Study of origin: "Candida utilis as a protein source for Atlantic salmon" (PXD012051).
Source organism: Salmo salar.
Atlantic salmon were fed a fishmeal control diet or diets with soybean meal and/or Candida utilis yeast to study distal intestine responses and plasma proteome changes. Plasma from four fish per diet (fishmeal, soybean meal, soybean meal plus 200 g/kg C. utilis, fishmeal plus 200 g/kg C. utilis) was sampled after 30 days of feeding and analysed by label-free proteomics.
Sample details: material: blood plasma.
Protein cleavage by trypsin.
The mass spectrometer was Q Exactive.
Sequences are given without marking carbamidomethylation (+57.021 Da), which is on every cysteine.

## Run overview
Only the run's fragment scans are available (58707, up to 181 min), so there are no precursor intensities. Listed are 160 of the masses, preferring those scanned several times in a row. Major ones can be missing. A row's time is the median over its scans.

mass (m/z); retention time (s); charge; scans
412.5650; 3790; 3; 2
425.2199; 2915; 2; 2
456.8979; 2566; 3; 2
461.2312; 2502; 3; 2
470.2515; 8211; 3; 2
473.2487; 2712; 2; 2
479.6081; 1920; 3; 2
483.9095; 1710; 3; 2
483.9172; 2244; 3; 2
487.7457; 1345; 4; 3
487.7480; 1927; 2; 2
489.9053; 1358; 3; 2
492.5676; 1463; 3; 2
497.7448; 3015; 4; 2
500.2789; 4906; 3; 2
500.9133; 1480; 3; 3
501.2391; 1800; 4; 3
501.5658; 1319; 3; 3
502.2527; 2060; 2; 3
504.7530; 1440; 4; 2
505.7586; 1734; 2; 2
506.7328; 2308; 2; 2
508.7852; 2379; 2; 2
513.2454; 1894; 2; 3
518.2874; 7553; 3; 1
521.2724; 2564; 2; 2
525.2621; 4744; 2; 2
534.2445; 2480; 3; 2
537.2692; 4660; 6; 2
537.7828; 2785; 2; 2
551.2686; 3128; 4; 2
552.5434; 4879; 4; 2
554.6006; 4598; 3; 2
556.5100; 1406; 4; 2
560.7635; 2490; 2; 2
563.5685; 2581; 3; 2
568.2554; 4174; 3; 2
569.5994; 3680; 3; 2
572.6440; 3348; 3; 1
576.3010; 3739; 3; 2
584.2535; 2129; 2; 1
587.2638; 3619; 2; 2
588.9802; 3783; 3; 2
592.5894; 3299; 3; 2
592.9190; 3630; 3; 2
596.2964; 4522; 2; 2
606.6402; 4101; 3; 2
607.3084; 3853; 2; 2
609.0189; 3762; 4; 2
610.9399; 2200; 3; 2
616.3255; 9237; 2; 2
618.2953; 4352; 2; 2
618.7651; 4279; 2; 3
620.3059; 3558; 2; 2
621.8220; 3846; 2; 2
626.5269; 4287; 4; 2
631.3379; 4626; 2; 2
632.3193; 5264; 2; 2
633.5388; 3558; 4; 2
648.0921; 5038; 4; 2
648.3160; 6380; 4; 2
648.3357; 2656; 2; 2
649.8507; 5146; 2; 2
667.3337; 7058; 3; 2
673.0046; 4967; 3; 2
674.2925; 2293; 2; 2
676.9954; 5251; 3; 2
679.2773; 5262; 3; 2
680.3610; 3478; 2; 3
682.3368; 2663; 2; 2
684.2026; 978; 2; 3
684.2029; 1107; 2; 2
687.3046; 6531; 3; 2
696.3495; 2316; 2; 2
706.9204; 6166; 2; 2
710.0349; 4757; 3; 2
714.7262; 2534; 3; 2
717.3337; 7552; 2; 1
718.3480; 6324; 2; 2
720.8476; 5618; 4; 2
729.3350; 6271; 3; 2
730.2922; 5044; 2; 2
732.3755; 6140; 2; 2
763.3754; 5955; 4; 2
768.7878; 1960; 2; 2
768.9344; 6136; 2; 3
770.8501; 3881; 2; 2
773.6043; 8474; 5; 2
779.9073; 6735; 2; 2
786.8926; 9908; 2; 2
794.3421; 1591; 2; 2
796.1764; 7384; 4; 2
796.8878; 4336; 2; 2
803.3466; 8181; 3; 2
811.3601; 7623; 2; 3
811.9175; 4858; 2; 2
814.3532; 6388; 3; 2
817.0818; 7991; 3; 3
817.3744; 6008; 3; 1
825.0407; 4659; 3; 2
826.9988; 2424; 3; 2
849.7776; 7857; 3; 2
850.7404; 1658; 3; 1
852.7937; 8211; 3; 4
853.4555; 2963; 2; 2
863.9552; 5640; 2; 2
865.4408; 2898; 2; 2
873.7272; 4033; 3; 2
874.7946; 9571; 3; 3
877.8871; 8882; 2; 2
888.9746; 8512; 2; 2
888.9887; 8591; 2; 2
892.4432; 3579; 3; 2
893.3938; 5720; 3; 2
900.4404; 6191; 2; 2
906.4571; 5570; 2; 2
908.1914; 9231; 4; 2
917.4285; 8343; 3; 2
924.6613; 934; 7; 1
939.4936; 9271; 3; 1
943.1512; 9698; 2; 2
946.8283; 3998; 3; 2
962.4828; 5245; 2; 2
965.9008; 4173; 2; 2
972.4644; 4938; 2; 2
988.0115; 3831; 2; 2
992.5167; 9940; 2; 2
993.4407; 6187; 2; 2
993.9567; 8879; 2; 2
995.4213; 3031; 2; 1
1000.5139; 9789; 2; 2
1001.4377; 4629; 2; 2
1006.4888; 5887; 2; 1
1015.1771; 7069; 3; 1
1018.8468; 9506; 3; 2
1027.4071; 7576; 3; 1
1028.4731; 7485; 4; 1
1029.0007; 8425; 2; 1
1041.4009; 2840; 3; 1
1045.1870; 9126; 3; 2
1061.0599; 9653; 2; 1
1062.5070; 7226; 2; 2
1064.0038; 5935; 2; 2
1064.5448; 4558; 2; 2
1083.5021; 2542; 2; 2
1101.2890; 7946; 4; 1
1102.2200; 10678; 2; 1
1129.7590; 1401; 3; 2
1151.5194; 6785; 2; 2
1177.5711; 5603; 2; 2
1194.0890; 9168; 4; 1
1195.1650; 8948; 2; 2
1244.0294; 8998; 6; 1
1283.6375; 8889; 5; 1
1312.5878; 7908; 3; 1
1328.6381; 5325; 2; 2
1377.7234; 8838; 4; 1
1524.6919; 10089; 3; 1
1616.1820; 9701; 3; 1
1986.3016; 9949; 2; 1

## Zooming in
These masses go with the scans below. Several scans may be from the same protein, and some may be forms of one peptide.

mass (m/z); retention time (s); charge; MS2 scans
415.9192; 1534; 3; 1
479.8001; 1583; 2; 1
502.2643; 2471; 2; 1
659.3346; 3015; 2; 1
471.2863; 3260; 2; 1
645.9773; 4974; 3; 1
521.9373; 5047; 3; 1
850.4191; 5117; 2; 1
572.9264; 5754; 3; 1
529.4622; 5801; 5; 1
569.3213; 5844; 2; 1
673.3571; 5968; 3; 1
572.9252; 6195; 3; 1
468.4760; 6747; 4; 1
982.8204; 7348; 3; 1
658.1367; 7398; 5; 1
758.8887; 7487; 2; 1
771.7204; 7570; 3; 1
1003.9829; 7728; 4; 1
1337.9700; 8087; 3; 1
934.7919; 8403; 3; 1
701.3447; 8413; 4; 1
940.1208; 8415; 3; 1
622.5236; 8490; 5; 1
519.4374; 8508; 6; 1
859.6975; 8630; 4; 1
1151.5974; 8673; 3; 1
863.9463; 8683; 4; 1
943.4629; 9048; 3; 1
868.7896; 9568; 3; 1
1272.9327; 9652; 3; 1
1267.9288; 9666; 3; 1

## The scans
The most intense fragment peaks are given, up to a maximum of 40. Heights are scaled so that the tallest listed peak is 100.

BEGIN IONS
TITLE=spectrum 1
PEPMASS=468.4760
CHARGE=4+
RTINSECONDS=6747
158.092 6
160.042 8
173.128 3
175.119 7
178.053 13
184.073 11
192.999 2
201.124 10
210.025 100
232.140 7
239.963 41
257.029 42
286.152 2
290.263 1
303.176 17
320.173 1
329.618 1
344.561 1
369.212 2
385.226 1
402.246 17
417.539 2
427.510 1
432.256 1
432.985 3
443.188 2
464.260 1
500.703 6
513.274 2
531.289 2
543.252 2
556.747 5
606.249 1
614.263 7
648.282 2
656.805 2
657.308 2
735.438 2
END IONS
ID: DLKDFDLDINLEVAGR + a calcium ion in place of two protons (+37.947 Da) (site open) (strong)
Protein: Complement C3 (LOC106595495, A0A1S3QRL5)
Annotation:
- y1 +R, 175.12
- y2 +G, 232.14
- y3 +A, 303.18
- y4 +V, 402.25
- y5 +E, 531.29
- b7²⁺, 443.19
- b8²⁺ +D, 500.70
- b10²⁺ +IN, 614.26
- y1-NH3, 158.09
- y3-NH3, 286.15
- y5-H2O, 513.27

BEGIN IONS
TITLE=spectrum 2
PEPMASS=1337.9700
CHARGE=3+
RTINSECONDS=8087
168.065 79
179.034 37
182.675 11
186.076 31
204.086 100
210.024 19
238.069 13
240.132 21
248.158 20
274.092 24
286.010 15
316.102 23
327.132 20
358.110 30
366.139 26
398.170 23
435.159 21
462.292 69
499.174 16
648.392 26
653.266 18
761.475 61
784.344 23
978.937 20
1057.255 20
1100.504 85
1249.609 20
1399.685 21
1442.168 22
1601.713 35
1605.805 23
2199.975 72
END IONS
ID: ASGN(deam)GEATLSVVTLYYALPEEKDSDCESFDLSVTLTK with an M+1 precursor (weak)
Protein: Complement C3 (LOC106595495, A0A1S3QRL5), if the peptide is right
Annotation:
- y2 +TK, 248.16
- y4 +TL, 462.29
- y6 +SV, 648.39
- y7 +L, 761.48
- y12, 1399.69
- y14 +SD, 1601.71
- y19, 2199.98
- y19²⁺, 1100.50
- y17-NH3²⁺, 978.94
- b6-H2O, 499.17
- b9-H2O, 784.34
- b27-H2O²⁺, 1442.17
- int(YY), 327.13
- int(YYA), 398.17

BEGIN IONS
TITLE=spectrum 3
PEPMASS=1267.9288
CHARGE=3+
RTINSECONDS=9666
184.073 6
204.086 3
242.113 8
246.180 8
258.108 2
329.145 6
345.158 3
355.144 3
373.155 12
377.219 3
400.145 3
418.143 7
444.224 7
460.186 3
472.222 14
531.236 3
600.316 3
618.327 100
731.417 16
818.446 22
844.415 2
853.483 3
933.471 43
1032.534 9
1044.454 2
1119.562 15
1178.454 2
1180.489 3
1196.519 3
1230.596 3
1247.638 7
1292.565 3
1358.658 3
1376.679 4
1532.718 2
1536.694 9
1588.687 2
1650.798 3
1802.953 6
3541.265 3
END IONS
ID: GSDNDASMTAFVLIAMQEASLLCEQSVN(deam)SLPGSMVK (strong)
Protein: Complement C3 (LOC106595495, A0A1S3QRL5)
Annotation:
- y2 +VK, 246.18
- y3 +M, 377.22
- y6 +PGS, 618.33
- y7 +L, 731.42
- y8 +S, 818.45
- y9 +N(deam), 933.47
- y10 +V, 1032.53
- y11 +S, 1119.56
- y12 +Q, 1247.64
- y13 +E, 1376.68
- y14 +C, 1536.69
- y6-H2O, 600.32
- y12-NH3, 1230.60
- y13-H2O, 1358.66
- b13-NH3, 1292.57
- int(PGS), 242.11
- int(QE), 258.11
- int(QEA), 329.15
- int(PGSM), 373.16
- int(IAMQ), 444.22
- int(AMQE), 460.19
- int(PGSMV), 472.22

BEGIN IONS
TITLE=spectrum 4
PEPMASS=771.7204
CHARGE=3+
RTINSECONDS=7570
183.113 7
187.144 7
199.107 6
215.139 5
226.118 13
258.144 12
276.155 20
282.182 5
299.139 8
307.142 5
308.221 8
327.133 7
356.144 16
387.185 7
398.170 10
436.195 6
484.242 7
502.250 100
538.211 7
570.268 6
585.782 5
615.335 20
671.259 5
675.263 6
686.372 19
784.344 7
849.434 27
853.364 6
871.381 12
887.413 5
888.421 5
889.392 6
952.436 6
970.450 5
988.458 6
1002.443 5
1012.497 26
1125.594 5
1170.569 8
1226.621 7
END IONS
ID: ASGN(deam)GEATLSVVTLYYALPEEK (moderate)
Protein: Complement C3 (LOC106595495, A0A1S3QRL5), if the peptide is right
Annotation:
- y2 +EK, 276.16
- y4 +PE, 502.25
- y5 +L, 615.34
- y6 +A, 686.37
- y7 +Y, 849.43
- y8 +Y, 1012.50
- y10 +TL, 1226.62
- b10, 889.39
- b11 +V, 988.46
- y2-H2O, 258.14
- y3-H2O, 387.19
- y4-H2O, 484.24
- b8-H2O, 671.26
- b9-H2O, 784.34
- b10-H2O, 871.38
- b11-H2O, 970.45
- b13-H2O, 1170.57
- int(TL-CO), 187.14
- int(TL), 215.14
- int(ALP), 282.18
- int(YY-CO), 299.14
- int(YY), 327.13
- int(PEE), 356.14
- int(YYA), 398.17

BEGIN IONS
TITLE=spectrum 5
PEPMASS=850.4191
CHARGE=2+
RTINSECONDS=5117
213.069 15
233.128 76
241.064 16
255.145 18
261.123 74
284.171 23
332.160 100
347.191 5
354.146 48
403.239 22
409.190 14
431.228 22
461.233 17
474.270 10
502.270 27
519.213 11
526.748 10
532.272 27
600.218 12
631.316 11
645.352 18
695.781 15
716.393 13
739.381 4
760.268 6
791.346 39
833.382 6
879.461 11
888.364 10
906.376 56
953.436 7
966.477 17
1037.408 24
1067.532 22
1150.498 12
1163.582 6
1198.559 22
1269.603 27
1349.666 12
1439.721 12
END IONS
ID: PYAVAMTSYALANAEK (very strong)
Protein: Complement C3 (LOC106595495, A0A1S3QRL5)
Annotation:
- y3 +AEK, 347.19
- y4 +N, 461.23
- y5 +A, 532.27
- y6 +L, 645.35
- y7 +A, 716.39
- y8 +Y, 879.46
- y9 +S, 966.48
- y10 +T, 1067.53
- y11 +M, 1198.56
- y12 +A, 1269.60
- y14 +AV, 1439.72
- b2 +PY, 261.12
- b3 +A, 332.16
- b4 +V, 431.23
- b5 +A, 502.27
- a2, 233.13
- a5, 474.27

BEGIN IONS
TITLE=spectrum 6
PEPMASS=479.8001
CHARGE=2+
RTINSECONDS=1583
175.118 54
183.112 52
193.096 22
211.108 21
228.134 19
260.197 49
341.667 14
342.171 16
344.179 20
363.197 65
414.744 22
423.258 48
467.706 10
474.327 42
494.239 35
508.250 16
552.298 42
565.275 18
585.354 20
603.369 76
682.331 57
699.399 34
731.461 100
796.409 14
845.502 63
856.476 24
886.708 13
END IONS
ID: LNKETLLK (very strong)
Protein: Complement C3 (LOC106595495, A0A1S3QRL5)
Annotation:
- y2 +LK, 260.20
- y4 +TL, 474.33
- y5 +E, 603.37
- y6 +K, 731.46
- y7 +N, 845.50
- y7²⁺, 423.26
- b2 +LN, 228.13
- b6, 699.40
- y5-H2O, 585.35
- y7-NH3²⁺, 414.74
- b2-NH3, 211.11
- int(ETL), 344.18

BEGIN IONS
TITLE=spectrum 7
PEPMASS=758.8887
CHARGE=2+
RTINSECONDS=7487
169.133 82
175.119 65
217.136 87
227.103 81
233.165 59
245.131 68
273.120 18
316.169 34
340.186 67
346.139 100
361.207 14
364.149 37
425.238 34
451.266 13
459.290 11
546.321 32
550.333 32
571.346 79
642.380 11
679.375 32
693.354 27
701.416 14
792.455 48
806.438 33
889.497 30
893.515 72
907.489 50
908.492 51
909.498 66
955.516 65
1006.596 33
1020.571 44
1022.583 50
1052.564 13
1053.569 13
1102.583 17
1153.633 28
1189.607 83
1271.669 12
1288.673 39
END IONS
ID: ESFM(ox)LTIEVLYR (very strong)
Protein: Complement C3 (LOC106595495, A0A1S3QRL5)
Annotation:
- y1 +R, 175.12
- y3 +LY, 451.27
- y4 +V, 550.33
- y5 +E, 679.38
- y6 +I, 792.46
- y7 +T, 893.52
- y8 +L, 1006.60
- y9 +M(ox), 1153.63
- b3 +ESF, 364.15
- b3-H2O, 346.14

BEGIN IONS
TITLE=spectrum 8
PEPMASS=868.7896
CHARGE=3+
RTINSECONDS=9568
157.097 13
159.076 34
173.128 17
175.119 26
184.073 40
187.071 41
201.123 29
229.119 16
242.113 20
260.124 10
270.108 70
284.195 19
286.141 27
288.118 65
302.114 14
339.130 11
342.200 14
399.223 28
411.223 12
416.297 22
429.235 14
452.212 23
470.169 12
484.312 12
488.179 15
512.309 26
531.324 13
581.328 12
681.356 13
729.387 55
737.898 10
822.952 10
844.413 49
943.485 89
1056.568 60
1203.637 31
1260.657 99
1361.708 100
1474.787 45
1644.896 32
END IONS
ID: DATMSILDIGLLTGFIVDTD(-h2o)DLKR (moderate) or DATMSILDIGLLTGFIVDT(-h2o)DDLKR (very weak)
Protein: Complement C3 (LOC106595495, A0A1S3QRL5)
Annotation, taking the likeliest candidate:
- y1 +R, 175.12
- y3 +LK, 416.30
- y4 +D, 531.32
- y6 +TD(-h2o), 729.39
- y7 +D, 844.41
- y8 +V, 943.49
- y9 +I, 1056.57
- y10 +F, 1203.64
- y11 +G, 1260.66
- y12 +T, 1361.71
- y12²⁺, 681.36
- y13 +L, 1474.79
- y13²⁺, 737.90
- y15 +GL, 1644.90
- y15²⁺, 822.95
- b2 +DA, 187.07
- b3 +T, 288.12
- b3-H2O, 270.11
- b5-H2O, 488.18
- a2, 159.08
- a3, 260.12
- int(SI-CO), 173.13
- int(SI), 201.12
- int(LD), 229.12
- int(IGL), 284.20
- int(DIG), 286.14
- int(ILD), 342.20
- int(LDIG), 399.22
- int(SILD), 429.24

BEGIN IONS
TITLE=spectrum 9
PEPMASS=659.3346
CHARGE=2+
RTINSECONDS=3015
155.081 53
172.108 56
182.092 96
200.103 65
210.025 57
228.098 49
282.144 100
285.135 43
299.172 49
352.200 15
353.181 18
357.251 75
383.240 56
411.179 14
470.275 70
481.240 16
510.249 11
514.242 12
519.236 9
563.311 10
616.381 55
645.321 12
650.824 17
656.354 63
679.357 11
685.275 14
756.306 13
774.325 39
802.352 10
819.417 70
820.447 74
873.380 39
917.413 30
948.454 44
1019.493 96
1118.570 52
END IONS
ID: QAVAEYWSHVK (very strong)
Protein: Complement C3 (LOC106595495, A0A1S3QRL5)
Annotation:
- y3 +HVK, 383.24
- y4 +S, 470.28
- y5 +W, 656.35
- y6 +Y, 819.42
- y7 +E, 948.45
- y8 +A, 1019.49
- y8²⁺, 510.25
- y9 +V, 1118.57
- b2 +QA, 200.10
- b3 +V, 299.17
- b2-H2O, 182.09
- b3-NH3, 282.14
- b4-H2O, 352.20
- b4-NH3, 353.18
- b5-H2O, 481.24
- b8-H2O, 917.41
- a2, 172.11
- precursor-NH3²⁺, 650.82
- int(WSH), 411.18

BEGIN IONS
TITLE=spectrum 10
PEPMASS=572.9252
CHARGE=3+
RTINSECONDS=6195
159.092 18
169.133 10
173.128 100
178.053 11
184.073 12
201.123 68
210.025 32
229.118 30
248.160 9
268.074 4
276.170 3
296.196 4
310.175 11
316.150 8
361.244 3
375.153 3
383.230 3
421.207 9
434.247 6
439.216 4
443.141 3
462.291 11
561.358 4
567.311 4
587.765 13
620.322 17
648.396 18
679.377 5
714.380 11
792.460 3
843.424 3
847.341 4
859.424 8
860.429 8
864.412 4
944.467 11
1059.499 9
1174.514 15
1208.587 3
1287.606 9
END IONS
ID: DSDCESFDLSVTLTK (strong)
Protein: Complement C3 (LOC106595495, A0A1S3QRL5)
Annotation:
- y2 +TK, 248.16
- y3 +L, 361.24
- y4 +T, 462.29
- y5 +V, 561.36
- y6 +S, 648.40
- y11²⁺, 620.32

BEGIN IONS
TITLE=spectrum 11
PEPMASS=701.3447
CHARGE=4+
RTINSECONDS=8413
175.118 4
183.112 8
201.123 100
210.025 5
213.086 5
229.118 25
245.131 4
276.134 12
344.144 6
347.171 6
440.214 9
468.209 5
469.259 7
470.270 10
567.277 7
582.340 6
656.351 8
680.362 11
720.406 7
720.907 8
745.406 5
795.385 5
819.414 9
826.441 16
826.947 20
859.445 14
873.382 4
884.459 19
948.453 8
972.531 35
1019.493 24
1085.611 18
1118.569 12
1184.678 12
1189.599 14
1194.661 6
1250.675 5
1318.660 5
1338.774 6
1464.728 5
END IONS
Compared with scan 9, the neutral mass is about 1484.70 Da heavier. Recurring here: scan 9's y4, y5, y6, y7, y8 and y9.
ID: VGGGYGSTQSTIMVFQAVAEYWSHVK (strong)
Protein: Complement C3 (LOC106595495, A0A1S3QRL5)
Annotation:
- y4, 470.27
- y5 +W, 656.35
- y6 +Y, 819.41
- y7 +E, 948.45
- y8 +A, 1019.49
- y9 +V, 1118.57
- y10 +A, 1189.60
- y12 +FQ, 1464.73

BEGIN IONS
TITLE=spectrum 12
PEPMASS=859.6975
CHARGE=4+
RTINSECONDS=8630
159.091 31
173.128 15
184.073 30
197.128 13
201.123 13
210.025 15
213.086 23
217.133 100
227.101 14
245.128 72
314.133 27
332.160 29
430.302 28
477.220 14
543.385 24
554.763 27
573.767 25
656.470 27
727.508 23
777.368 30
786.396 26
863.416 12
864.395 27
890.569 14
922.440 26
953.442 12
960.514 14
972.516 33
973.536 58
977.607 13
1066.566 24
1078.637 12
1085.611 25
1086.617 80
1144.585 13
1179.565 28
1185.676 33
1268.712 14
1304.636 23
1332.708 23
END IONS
ID: (+26)-FASPQLDHWPVPGGHQYTLEATSYALLALVK (very weak)
Protein: Complement C3 (LOC106595495, A0A1S3QRL5), if the peptide is right
Annotation:
- y4, 430.30
- y5 +L, 543.39
- y6 +L, 656.47
- y7 +A, 727.51
- y8 +Y, 890.57
- y9 +S, 977.61
- y20²⁺, 1066.57
- y26³⁺, 960.51
- b2 +(+26)-FA, 245.13
- b3 +S, 332.16
- b8, 922.44
- b9²⁺ +W, 554.76
- b11 +PV, 1304.64
- b21²⁺, 1179.57
- a2, 217.13
- int(PV), 197.13
- int(PGGHQ), 477.22
- int(PQLDHW), 777.37
- immonium W, 159.09

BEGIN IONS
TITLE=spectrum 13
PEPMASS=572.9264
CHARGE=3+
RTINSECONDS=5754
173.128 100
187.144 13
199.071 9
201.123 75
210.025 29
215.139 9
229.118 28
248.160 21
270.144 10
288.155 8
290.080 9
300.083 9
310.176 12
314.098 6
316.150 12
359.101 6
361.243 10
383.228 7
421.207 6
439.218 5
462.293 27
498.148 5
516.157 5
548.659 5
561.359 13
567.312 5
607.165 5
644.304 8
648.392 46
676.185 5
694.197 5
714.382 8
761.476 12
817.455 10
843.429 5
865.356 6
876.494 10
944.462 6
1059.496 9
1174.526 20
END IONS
Same precursor as scan 10, but 7 min earlier. Shared peaks include scan 10's y2, y3, y4, y5 and y6.
ID: DSDCESFDLSVTLTK (very strong)
Protein: Complement C3 (LOC106595495, A0A1S3QRL5)
Annotation:
- y2 +TK, 248.16
- y3 +L, 361.24
- y4 +T, 462.29
- y5 +V, 561.36
- y6 +S, 648.39
- y7 +L, 761.48
- y8 +D, 876.49
- b5, 607.17
- b6 +S, 694.20
- b3-H2O, 300.08
- b6-H2O, 676.19
- int(SVT-H2O), 270.14
- int(SVT), 288.16
Another precursor seems to contribute: SIDLLDDTEFKEYK, 3+, precursor 572.62. Ions: b2 201.12, y2 310.18, b3 316.15, y3 439.22, y4 567.31, y5 714.38, y6 843.43, y8 1059.50, y9 1174.53

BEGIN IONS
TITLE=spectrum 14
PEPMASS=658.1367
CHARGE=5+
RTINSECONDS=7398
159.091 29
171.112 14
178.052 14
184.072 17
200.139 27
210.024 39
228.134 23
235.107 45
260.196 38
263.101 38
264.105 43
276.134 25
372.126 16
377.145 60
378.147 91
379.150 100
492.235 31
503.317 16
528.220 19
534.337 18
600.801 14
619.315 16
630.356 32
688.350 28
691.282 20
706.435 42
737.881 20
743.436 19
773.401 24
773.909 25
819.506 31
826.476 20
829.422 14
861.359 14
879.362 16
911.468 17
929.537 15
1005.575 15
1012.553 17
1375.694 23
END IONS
ID: KVGGGYGSTQSTIMVFQAVAEYWSHVKDLK (strong)
Protein: Complement C3 (LOC106595495, A0A1S3QRL5)
Annotation:
- y2 +LK, 260.20
- y4 +KD, 503.32
- y7 +SHV, 826.48
- y8 +W, 1012.55
- y11 +AEY, 1375.69
- y11²⁺, 688.35
- y12²⁺ +V, 737.88
- y13²⁺ +A, 773.40
- b7, 619.32
- immonium W, 159.09
- y13²⁺ iso1, 773.91

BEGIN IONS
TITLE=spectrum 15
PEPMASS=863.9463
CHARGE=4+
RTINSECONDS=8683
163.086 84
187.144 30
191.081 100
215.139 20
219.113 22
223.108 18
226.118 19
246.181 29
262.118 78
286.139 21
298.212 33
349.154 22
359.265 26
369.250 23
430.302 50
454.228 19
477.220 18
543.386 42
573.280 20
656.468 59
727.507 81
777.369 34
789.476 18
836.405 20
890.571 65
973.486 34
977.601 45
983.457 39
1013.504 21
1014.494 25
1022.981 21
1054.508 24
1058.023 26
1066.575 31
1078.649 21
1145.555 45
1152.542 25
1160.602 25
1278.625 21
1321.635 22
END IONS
ID: (carb)-FASPQLDHWPVPGGHQYTLEATSYALLALVK (weak)
Protein: Complement C3 (LOC106595495, A0A1S3QRL5), if the peptide is right
Annotation:
- y2 +VK, 246.18
- y3 +L, 359.27
- y4 +A, 430.30
- y5 +L, 543.39
- y6 +L, 656.47
- y7 +A, 727.51
- y8 +Y, 890.57
- y9 +S, 977.60
- y10 +T, 1078.65
- y20²⁺, 1066.58
- b1 +(carb)-F, 191.08
- b2 +A, 262.12
- b3 +S, 349.15
- b11, 1321.64
- b20²⁺, 1152.54
- a1, 163.09
- int(TL-CO), 187.14
- int(TL), 215.14
- int(PQ), 226.12
- int(ALL), 298.21
- int(ALLA), 369.25
- int(PQLD), 454.23
- int(PGGHQ), 477.22
- int(PQLDHW), 777.37

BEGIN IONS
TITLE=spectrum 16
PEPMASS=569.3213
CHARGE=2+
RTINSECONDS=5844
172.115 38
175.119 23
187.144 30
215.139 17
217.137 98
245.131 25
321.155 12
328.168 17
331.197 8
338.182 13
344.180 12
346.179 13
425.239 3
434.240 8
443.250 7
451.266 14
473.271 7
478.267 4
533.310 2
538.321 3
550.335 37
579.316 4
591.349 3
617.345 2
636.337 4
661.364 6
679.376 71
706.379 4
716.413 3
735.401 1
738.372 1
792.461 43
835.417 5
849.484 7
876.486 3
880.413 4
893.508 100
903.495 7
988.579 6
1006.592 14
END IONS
Against scan 7, this peptide measures about 379.13 Da lighter. The peaks in common include scan 7's y1, y3, y4, y5, y6, y7 and y8.
ID: MLTIEVLYR (very strong)
Protein: Complement C3 (LOC106595495, A0A1S3QRL5)
Annotation:
- y1 +R, 175.12
- y2 +Y, 338.18
- y3 +L, 451.27
- y4 +V, 550.34
- y5 +E, 679.38
- y6 +I, 792.46
- y7 +T, 893.51
- y8 +L, 1006.59
- b2 +ML, 245.13
- b3 +T, 346.18
- y2-NH3, 321.16
- y3-NH3, 434.24
- y4-NH3, 533.31
- y5-H2O, 661.36
- y7-NH3, 876.49
- y8-H2O, 988.58
- b3-H2O, 328.17
- a2, 217.14
- int(LT-CO), 187.14
- int(LT), 215.14
- int(TIE), 344.18
- int(TIEV), 443.25

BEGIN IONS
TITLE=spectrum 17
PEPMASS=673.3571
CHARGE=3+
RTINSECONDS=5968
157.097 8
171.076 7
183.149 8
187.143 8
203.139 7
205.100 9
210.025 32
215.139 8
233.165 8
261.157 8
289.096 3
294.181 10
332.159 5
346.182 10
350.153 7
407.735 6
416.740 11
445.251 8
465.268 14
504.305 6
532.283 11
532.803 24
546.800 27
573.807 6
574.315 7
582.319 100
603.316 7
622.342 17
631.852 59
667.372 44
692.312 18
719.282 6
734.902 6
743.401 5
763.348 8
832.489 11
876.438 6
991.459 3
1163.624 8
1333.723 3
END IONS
ID: RLPHLTNPYAVAMTSYAL (strong)
Protein: Complement C3 (LOC106595495, A0A1S3QRL5)
Annotation:
- y2 +AL, 203.14
- b4, 504.31
- b7²⁺ +LTN, 416.74
- b8²⁺ +P, 465.27
- b9²⁺ +Y, 546.80
- b10 +A, 1163.62
- b10²⁺, 582.32
- b11²⁺ +V, 631.85
- b12 +A, 1333.72
- b12²⁺, 667.37
- b7-H2O²⁺, 407.74
- b10-NH3²⁺, 573.81
- int(LT-CO), 187.14
- int(LT), 215.14
- int(PYA), 332.16

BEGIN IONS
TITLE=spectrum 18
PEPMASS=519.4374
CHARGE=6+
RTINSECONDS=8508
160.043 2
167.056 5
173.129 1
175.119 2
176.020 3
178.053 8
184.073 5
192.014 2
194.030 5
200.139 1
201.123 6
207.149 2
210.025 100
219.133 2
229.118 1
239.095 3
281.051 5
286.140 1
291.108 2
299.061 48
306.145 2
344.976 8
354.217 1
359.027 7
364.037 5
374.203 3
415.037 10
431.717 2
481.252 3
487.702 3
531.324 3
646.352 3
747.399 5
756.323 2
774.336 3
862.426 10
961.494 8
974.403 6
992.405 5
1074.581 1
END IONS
ID: NSERDATMSILDIGLLTGFIVDTDDLKR with an M+3 precursor (strong)
Protein: Complement C3 (LOC106595495, A0A1S3QRL5)
Annotation:
- y1 +R, 175.12
- y4 +DLK, 531.32
- y5 +D, 646.35
- y6 +T, 747.40
- y6²⁺, 374.20
- y7 +D, 862.43
- y7²⁺, 431.72
- y8 +V, 961.49
- y8²⁺, 481.25
- y9 +I, 1074.58
- b7, 774.34
- b9 +MS, 992.41
- y3-NH3²⁺, 200.14
- b2-H2O, 184.07
- b7-H2O, 756.32
- b9-H2O, 974.40
- b9-H2O²⁺, 487.70
- int(DIG), 286.14
- int(TGF), 306.15

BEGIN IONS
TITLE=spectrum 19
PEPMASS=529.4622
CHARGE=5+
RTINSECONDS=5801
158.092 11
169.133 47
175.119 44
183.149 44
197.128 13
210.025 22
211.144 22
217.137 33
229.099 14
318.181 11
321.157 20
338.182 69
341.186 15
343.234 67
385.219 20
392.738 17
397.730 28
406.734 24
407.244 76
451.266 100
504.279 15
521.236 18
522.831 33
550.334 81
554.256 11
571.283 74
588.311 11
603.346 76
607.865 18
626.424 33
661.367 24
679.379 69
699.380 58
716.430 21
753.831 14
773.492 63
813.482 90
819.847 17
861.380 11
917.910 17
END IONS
Against scan 16, the neutral mass is about 1505.65 Da heavier. Recurring here: scan 16's y1, y2, y3, y4 and y5.
ID: MDKTSHEDAKESFMLTIEVLYR (strong)
Protein: Complement C3 (LOC106595495, A0A1S3QRL5)
Annotation:
- y1 +R, 175.12
- y2 +Y, 338.18
- y3 +L, 451.27
- y4 +V, 550.33
- y5 +E, 679.38
- b13²⁺, 753.83
- y1-NH3, 158.09
- y2-NH3, 321.16
- y5-H2O, 661.37
- b16-NH3²⁺, 917.91

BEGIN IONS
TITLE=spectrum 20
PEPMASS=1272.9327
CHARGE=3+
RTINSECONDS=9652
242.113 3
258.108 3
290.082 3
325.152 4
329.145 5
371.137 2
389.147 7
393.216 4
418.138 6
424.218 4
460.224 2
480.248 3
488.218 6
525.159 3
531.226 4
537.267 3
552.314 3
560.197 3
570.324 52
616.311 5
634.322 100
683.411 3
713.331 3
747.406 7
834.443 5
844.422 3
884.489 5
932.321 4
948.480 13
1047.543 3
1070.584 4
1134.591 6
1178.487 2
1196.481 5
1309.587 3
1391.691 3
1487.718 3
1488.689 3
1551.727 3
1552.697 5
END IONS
Relative to scan 3, this peptide measures about 15.01 Da heavier. Moved by the same mass: that scan's y9 to 948.48, y10 to 1047.54, y11 to 1134.59, y13 to 1391.69, y14 to 1551.73.
ID: GSDNDASMTAFVLIAMQEASLLCEQSVNSLPGSM(ox)VK (strong)
Protein: Complement C3 (LOC106595495, A0A1S3QRL5)
Annotation:
- y3 +M(ox)VK, 393.22
- y4 +S, 480.25
- y5 +G, 537.27
- y6 +P, 634.32
- y7 +L, 747.41
- y8 +S, 834.44
- y9 +N, 948.48
- y10 +V, 1047.54
- y11 +S, 1134.59
- y13 +EQ, 1391.69
- y14 +C, 1551.73
- b6, 560.20
- b12, 1196.48
- b13 +L, 1309.59
- y6-CH4SO, 570.32
- y6-H2O, 616.31
- y7-CH4SO, 683.41
- y11-CH4SO, 1070.58
- y14-CH4SO, 1487.72
- b12-H2O, 1178.49
- int(PGS), 242.11
- int(QE), 258.11
- int(CE), 290.08
- int(QEA), 329.15
- int(MQE-H2O), 371.14
- int(MQE), 389.15
- int(CEQ), 418.14
- int(PGSM(ox)V), 488.22
- int(LCEQ), 531.23

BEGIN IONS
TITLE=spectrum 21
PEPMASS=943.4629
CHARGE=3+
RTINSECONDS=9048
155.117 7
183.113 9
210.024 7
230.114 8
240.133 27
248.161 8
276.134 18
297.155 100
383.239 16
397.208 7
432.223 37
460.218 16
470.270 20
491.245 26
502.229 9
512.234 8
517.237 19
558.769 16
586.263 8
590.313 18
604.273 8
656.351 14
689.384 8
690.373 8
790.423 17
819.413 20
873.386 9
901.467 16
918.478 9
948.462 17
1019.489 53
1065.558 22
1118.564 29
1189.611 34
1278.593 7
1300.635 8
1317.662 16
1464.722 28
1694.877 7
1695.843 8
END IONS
Compared with scan 11, the neutral mass is about 26.02 Da heavier. Recurring here: scan 11's y4, y5, y6, y7, y8, y9, y10 and y12.
ID: (+26)-VGGGYGSTQSTIMVFQAVAEYWSHVK (strong)
Protein: Complement C3 (LOC106595495, A0A1S3QRL5)
Annotation:
- y3 +HVK, 383.24
- y4 +S, 470.27
- y5 +W, 656.35
- y6 +Y, 819.41
- y7 +E, 948.46
- y8 +A, 1019.49
- y9 +V, 1118.56
- y10 +A, 1189.61
- y11 +Q, 1317.66
- y12 +F, 1464.72
- b2 +(+26)-VG, 183.11
- b3 +G, 240.13
- b4 +G, 297.16
- b5 +Y, 460.22
- b6 +G, 517.24
- b7 +S, 604.27
- y11-NH3, 1300.64
- b7-H2O, 586.26
- a2, 155.12
- a5, 432.22
- int(TQ), 230.11
- int(FQ), 276.13

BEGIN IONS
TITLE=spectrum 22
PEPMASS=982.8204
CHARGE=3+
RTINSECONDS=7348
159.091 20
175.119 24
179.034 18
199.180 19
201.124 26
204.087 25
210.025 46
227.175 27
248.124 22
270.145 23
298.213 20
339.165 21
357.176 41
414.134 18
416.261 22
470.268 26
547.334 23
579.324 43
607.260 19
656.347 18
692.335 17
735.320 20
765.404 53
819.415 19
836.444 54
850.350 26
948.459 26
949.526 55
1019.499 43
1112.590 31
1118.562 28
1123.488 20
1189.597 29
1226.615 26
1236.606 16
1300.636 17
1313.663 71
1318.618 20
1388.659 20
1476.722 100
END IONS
Compared with scan 11, this peptide measures about 144.09 Da heavier. Shared peaks include that scan's y4, y5, y6, y7, y8, y9 and y10.
ID: KVGGGYGSTQSTIM(ox)VFQAVAEYWSHVK (strong)
Protein: Complement C3 (LOC106595495, A0A1S3QRL5)
Annotation:
- y4, 470.27
- y5 +W, 656.35
- y6 +Y, 819.42
- y7 +E, 948.46
- y8 +A, 1019.50
- y9 +V, 1118.56
- y10 +A, 1189.60
- b13, 1236.61
- b14²⁺ +M(ox), 692.34
- y11-NH3, 1300.64
- immonium W, 159.09

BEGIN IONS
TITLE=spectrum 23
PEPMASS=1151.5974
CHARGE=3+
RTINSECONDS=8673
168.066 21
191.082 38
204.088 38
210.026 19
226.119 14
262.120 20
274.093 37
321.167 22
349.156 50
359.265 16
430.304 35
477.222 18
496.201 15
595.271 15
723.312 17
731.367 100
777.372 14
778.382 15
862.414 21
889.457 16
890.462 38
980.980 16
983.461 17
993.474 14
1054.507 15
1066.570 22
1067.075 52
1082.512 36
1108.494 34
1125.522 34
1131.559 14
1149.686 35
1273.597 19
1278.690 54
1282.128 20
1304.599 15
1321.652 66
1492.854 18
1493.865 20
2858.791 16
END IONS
ID: (carb)-FASPQLDHWPVPGGHQYTLEATSYALLALVK (weak)
Protein: Complement C3 (LOC106595495, A0A1S3QRL5), if the peptide is right
Annotation:
- y3 +LVK, 359.27
- y4 +A, 430.30
- y11, 1149.69
- y14 +TLE, 1492.85
- y20²⁺, 1066.57
- b1 +(carb)-F, 191.08
- b2 +A, 262.12
- b3 +S, 349.16
- b9, 1125.52
- b11 +PV, 1321.65
- b23²⁺, 1282.13
- b9-NH3, 1108.49
- b11-NH3, 1304.60
- b23-NH3²⁺, 1273.60
- int(PGGHQ), 477.22
- int(PQLDHW), 777.37
- y20²⁺ iso1, 1067.08
- y14 iso1, 1493.87

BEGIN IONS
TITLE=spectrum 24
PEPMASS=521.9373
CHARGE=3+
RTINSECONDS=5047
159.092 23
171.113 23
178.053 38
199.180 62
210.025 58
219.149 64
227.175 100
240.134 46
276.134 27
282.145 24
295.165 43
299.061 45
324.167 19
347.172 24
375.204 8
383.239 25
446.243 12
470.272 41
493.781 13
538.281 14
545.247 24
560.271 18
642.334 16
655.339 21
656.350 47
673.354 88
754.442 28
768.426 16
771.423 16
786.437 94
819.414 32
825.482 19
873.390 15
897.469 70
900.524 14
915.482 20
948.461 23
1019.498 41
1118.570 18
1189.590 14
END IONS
Compared with scan 9, the neutral mass is about 246.14 Da heavier. Shared peaks include that scan's y3, y4, y5, y6, y7, y8 and y9. Shifted by that mass: that scan's b2 to 446.24 (b4 here).
ID: VFQAVAEYWSHVK (very strong)
Protein: Complement C3 (LOC106595495, A0A1S3QRL5)
Annotation:
- y3 +HVK, 383.24
- y4 +S, 470.27
- y5 +W, 656.35
- y6 +Y, 819.41
- y7 +E, 948.46
- y8 +A, 1019.50
- y9 +V, 1118.57
- y10 +A, 1189.59
- b3 +VFQ, 375.20
- b4 +A, 446.24
- a2, 219.15
- int(SHV), 324.17
- int(FQA), 347.17
- immonium W, 159.09

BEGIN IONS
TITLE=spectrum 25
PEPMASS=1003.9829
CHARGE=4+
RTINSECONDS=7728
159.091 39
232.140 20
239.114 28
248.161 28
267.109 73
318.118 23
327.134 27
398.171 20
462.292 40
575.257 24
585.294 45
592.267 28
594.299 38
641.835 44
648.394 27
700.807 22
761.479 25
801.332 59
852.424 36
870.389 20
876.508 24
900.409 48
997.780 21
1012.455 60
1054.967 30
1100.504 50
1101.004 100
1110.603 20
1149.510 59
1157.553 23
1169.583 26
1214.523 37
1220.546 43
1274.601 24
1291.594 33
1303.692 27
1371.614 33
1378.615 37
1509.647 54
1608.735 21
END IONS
ID: ASGNGEATLSVVTLYYALPEEKDSDCESFDLSVTLTK with an M+3 precursor (weak)
Protein: Complement C3 (LOC106595495, A0A1S3QRL5), if the peptide is right
Annotation:
- y2 +TK, 248.16
- y4 +TL, 462.29
- y6 +SV, 648.39
- y7 +L, 761.48
- y8 +D, 876.51
- y10 +SF, 1110.60
- y19²⁺, 1100.50
- b10-H2O, 870.39
- b13-H2O, 1169.58
- y19²⁺ iso1, 1101.00

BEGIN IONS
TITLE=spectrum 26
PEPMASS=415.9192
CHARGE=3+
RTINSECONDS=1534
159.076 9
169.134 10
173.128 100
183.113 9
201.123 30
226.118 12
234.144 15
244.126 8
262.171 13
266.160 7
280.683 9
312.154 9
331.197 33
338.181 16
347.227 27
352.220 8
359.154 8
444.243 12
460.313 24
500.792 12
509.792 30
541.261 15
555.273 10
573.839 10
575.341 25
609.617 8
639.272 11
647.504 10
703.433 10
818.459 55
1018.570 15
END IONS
ID: VKSIDKDLTVK (very strong)
Protein: Complement C3 (LOC106595495, A0A1S3QRL5)
Annotation:
- y3 +TVK, 347.23
- y4 +L, 460.31
- y5 +D, 575.34
- y6 +K, 703.43
- y6²⁺, 352.22
- y7 +D, 818.46
- y9 +SI, 1018.57
- y9²⁺, 509.79
- y10²⁺ +K, 573.84
- b9²⁺, 500.79
- int(DKD), 359.15
- int(KSID), 444.24

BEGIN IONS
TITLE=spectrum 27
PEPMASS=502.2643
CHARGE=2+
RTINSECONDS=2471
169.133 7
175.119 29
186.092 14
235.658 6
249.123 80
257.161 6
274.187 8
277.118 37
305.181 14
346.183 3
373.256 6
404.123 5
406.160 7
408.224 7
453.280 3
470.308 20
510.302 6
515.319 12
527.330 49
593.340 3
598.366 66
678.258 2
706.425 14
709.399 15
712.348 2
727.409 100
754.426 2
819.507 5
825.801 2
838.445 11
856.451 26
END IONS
ID: FEEAGPVVR (very strong)
Protein: Complement C3 (LOC106595495, A0A1S3QRL5)
Annotation:
- y1 +R, 175.12
- y2 +V, 274.19
- y3 +V, 373.26
- y4 +P, 470.31
- y4²⁺, 235.66
- y5 +G, 527.33
- y6 +A, 598.37
- y7 +E, 727.41
- y8 +E, 856.45
- b2 +FE, 277.12
- b3 +E, 406.16
- y2-NH3, 257.16
- y4-NH3, 453.28
- y5-NH3, 510.30
- y7-H2O, 709.40
- y8-H2O, 838.45
- a2, 249.12

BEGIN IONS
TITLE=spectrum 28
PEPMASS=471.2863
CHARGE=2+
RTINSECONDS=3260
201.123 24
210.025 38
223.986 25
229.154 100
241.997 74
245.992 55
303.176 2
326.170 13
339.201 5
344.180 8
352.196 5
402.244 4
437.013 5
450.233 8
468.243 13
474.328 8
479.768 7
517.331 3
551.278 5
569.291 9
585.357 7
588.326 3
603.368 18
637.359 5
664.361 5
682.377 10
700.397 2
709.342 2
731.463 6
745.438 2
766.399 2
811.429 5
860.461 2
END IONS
Relative to scan 6, the neutral mass is about 17.03 Da lighter. The peaks in common include that scan's y4, y5 and y6. Moved by the same mass: scan 6's b6 to 682.38.
ID: LN(-nh3)KETLLK (moderate)
Protein: Complement C3 (LOC106595495, A0A1S3QRL5), if the peptide is right
Annotation:
- y4, 474.33
- y5 +E, 603.37
- y6 +K, 731.46
- b3 +LN(-nh3)K, 339.20
- b4 +E, 468.24
- b5 +T, 569.29
- b6 +L, 682.38
- y4-NH3²⁺, 229.15
- y5-H2O, 585.36
- b4-H2O, 450.23
- b5-H2O, 551.28
- b6-H2O, 664.36
- int(ETL-H2O), 326.17
- int(ETL), 344.18

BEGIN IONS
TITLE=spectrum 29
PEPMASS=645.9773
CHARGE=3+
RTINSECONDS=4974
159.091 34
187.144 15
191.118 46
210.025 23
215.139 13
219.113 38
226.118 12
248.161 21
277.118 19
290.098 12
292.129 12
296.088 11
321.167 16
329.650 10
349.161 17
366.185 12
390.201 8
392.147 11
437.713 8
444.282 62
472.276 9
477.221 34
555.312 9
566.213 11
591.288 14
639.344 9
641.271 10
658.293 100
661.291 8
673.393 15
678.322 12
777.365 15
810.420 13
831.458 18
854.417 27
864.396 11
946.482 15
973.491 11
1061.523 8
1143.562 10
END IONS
ID: FASPQLDHWPVPGGHQY (weak)
Protein: Complement C3 (LOC106595495, A0A1S3QRL5), if the peptide is right
Annotation:
- y6, 658.29
- y6²⁺, 329.65
- y8 +PV, 854.42
- b2 +FA, 219.11
- y2-H2O, 292.13
- y6-NH3, 641.27
- a2, 191.12
- int(PGGH), 349.16
- int(PGGHQ), 477.22
- int(PQLDH), 591.29
- int(PQLDHW), 777.37
- immonium W, 159.09

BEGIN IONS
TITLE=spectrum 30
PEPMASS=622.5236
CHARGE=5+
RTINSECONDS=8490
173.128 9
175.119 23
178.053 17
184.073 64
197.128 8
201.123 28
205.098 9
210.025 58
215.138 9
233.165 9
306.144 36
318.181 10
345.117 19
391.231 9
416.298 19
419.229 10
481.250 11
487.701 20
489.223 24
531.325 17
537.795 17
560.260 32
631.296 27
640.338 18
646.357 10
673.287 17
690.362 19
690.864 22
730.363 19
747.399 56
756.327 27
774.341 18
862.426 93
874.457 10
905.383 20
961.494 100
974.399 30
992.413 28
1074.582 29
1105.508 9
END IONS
ID: NSERDATMSILDIGLLTGFIVDTDDLKR (very strong)
Protein: Complement C3 (LOC106595495, A0A1S3QRL5)
Annotation:
- y1 +R, 175.12
- y3 +LK, 416.30
- y4 +D, 531.33
- y5 +D, 646.36
- y6 +T, 747.40
- y7 +D, 862.43
- y8 +V, 961.49
- y8²⁺, 481.25
- y9 +I, 1074.58
- y9²⁺, 537.80
- y12²⁺ +TGF, 690.36
- b6, 673.29
- b7 +T, 774.34
- b8 +M, 905.38
- b9 +S, 992.41
- b10 +I, 1105.51
- y6-NH3, 730.36
- b2-H2O, 184.07
- b7-H2O, 756.33
- b9-H2O, 974.40
- b9-H2O²⁺, 487.70
- int(SI-CO), 173.13
- int(LT-H2O), 197.13
- int(SI), 201.12
- int(GF), 205.10
- int(LT), 215.14
- int(TGF), 306.14
- int(GFI), 318.18
- int(LTGF), 419.23
- y12²⁺ iso1, 690.86

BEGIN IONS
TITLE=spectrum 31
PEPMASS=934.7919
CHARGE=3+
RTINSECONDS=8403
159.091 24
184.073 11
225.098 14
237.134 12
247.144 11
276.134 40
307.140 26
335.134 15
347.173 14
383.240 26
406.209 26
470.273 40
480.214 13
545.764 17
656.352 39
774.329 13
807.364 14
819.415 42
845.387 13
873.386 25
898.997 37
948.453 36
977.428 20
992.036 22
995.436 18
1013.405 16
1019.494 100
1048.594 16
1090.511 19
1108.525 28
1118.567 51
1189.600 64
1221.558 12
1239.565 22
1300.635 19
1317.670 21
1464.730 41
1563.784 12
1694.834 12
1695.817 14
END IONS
Same neutral mass as scan 11, at another charge and at about the same time. Recurring here: that scan's y4, y5, y6, y7, y8, y9, y10 and y12.
ID: VGGGYGSTQSTIMVFQAVAEYWSHVK (very strong)
Protein: Complement C3 (LOC106595495, A0A1S3QRL5)
Annotation:
- y3 +HVK, 383.24
- y4 +S, 470.27
- y5 +W, 656.35
- y6 +Y, 819.42
- y7 +E, 948.45
- y8 +A, 1019.49
- y9 +V, 1118.57
- y10 +A, 1189.60
- y11 +Q, 1317.67
- y12 +F, 1464.73
- y13 +V, 1563.78
- y14 +M, 1694.83
- b9, 807.36
- b11 +ST, 995.44
- b12 +I, 1108.53
- b13 +M, 1239.57
- y11-NH3, 1300.64
- b11-H2O, 977.43
- b12-H2O, 1090.51
- b13-H2O, 1221.56
- int(SH), 225.10
- int(HV), 237.13
- int(VF), 247.14
- int(FQ), 276.13
- int(GGGY), 335.13
- int(FQA), 347.17
- immonium W, 159.09

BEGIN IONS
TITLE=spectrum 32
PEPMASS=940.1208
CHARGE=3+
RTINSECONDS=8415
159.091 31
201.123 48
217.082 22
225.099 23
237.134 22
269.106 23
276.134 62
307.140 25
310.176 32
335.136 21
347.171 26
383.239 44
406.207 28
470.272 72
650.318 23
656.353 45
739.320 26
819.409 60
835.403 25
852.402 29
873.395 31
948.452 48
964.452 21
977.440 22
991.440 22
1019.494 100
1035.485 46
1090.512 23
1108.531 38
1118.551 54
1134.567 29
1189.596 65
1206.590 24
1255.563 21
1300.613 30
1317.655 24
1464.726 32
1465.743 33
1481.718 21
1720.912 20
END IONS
Relative to scan 31, the neutral mass is about 15.99 Da heavier. Recurring here: that scan's y5, y6, y7, y8, y9, y10, y11 and y12. Shifted by that mass: scan 31's b13 to 1255.56.
ID: VGGGYGSTQSTIM(ox)VFQAVAEYWSHVK (strong)
Protein: Complement C3 (LOC106595495, A0A1S3QRL5)
Annotation:
- y3 +HVK, 383.24
- y4 +S, 470.27
- y5 +W, 656.35
- y6 +Y, 819.41
- y7 +E, 948.45
- y8 +A, 1019.49
- y9 +V, 1118.55
- y10 +A, 1189.60
- y11 +Q, 1317.66
- y12 +F, 1464.73
- b12, 1108.53
- b13 +M(ox), 1255.56
- y11-NH3, 1300.61
- y11-H2O²⁺, 650.32
- b11-H2O, 977.44
- b12-H2O, 1090.51
- int(SH), 225.10
- int(HV), 237.13
- int(FQ), 276.13
- int(GGGY), 335.14
- int(FQA), 347.17
- immonium W, 159.09

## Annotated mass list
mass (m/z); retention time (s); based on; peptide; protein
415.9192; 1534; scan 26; VKSIDKDLTVK; Complement C3 (A0A1S3QRL5)
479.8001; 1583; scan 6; LNKETLLK; Complement C3 (A0A1S3QRL5)
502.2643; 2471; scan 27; FEEAGPVVR; Complement C3 (A0A1S3QRL5)
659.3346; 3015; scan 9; QAVAEYWSHVK; Complement C3 (A0A1S3QRL5)
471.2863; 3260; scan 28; LN(-nh3)KETLLK (uncertain); Complement C3 (A0A1S3QRL5), if the peptide is right
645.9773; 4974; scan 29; FASPQLDHWPVPGGHQY (uncertain); Complement C3 (A0A1S3QRL5), if the peptide is right
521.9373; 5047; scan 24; VFQAVAEYWSHVK; Complement C3 (A0A1S3QRL5)
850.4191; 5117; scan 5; PYAVAMTSYALANAEK; Complement C3 (A0A1S3QRL5)
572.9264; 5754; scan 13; DSDCESFDLSVTLTK; Complement C3 (A0A1S3QRL5)
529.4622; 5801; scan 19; MDKTSHEDAKESFMLTIEVLYR; Complement C3 (A0A1S3QRL5)
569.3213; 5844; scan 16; MLTIEVLYR; Complement C3 (A0A1S3QRL5)
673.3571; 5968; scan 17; RLPHLTNPYAVAMTSYAL; Complement C3 (A0A1S3QRL5)
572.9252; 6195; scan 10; DSDCESFDLSVTLTK; Complement C3 (A0A1S3QRL5)
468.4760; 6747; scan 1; DLKDFDLDINLEVAGR, carrying a calcium ion in place of two protons (+37.947 Da) at an undetermined site; Complement C3 (A0A1S3QRL5)
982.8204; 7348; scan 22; KVGGGYGSTQSTIM(ox)VFQAVAEYWSHVK; Complement C3 (A0A1S3QRL5)
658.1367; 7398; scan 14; KVGGGYGSTQSTIMVFQAVAEYWSHVKDLK; Complement C3 (A0A1S3QRL5)
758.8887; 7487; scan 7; ESFM(ox)LTIEVLYR; Complement C3 (A0A1S3QRL5)
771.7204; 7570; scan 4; ASGN(deam)GEATLSVVTLYYALPEEK (uncertain); Complement C3 (A0A1S3QRL5), if the peptide is right
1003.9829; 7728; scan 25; ASGNGEATLSVVTLYYALPEEKDSDCESFDLSVTLTK with an M+3 precursor (uncertain); Complement C3 (A0A1S3QRL5), if the peptide is right
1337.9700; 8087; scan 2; ASGN(deam)GEATLSVVTLYYALPEEKDSDCESFDLSVTLTK with an M+1 precursor (uncertain); Complement C3 (A0A1S3QRL5), if the peptide is right
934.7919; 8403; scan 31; VGGGYGSTQSTIMVFQAVAEYWSHVK; Complement C3 (A0A1S3QRL5)
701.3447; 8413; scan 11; VGGGYGSTQSTIMVFQAVAEYWSHVK; Complement C3 (A0A1S3QRL5)
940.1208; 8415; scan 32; VGGGYGSTQSTIM(ox)VFQAVAEYWSHVK; Complement C3 (A0A1S3QRL5)
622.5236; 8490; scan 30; NSERDATMSILDIGLLTGFIVDTDDLKR; Complement C3 (A0A1S3QRL5)
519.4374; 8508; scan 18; NSERDATMSILDIGLLTGFIVDTDDLKR with an M+3 precursor; Complement C3 (A0A1S3QRL5)
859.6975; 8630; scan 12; (+26)-FASPQLDHWPVPGGHQYTLEATSYALLALVK (only a guess); Complement C3 (A0A1S3QRL5), if the peptide is right
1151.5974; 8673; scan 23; (carb)-FASPQLDHWPVPGGHQYTLEATSYALLALVK (only a guess); Complement C3 (A0A1S3QRL5), if the peptide is right
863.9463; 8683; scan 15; (carb)-FASPQLDHWPVPGGHQYTLEATSYALLALVK (only a guess); Complement C3 (A0A1S3QRL5), if the peptide is right
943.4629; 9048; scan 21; (+26)-VGGGYGSTQSTIMVFQAVAEYWSHVK; Complement C3 (A0A1S3QRL5)
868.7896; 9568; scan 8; DATMSILDIGLLTGFIVDTD(-h2o)DLKR (site uncertain); Complement C3 (A0A1S3QRL5)
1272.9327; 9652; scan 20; GSDNDASMTAFVLIAMQEASLLCEQSVNSLPGSM(ox)VK; Complement C3 (A0A1S3QRL5)
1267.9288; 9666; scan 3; GSDNDASMTAFVLIAMQEASLLCEQSVN(deam)SLPGSMVK; Complement C3 (A0A1S3QRL5)

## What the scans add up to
- Scans 1, 3, 5, 6, 7, 8, 9, 10, 11, 13, 14, 16, 17, 18, 19, 20, 21, 22, 24, 26, 27, 30, 31 and 32: 18 peptides of Complement C3 (LOC106595495, A0A1S3QRL5). These scans cover residues 1137-1172, 1180-1210, 1245-1253, 1260-1302, 1323-1333 and 1356-1420 of its 1664 residues. Scans 2, 4, 12, 15, 23, 25, 28 and 29 may belong here too.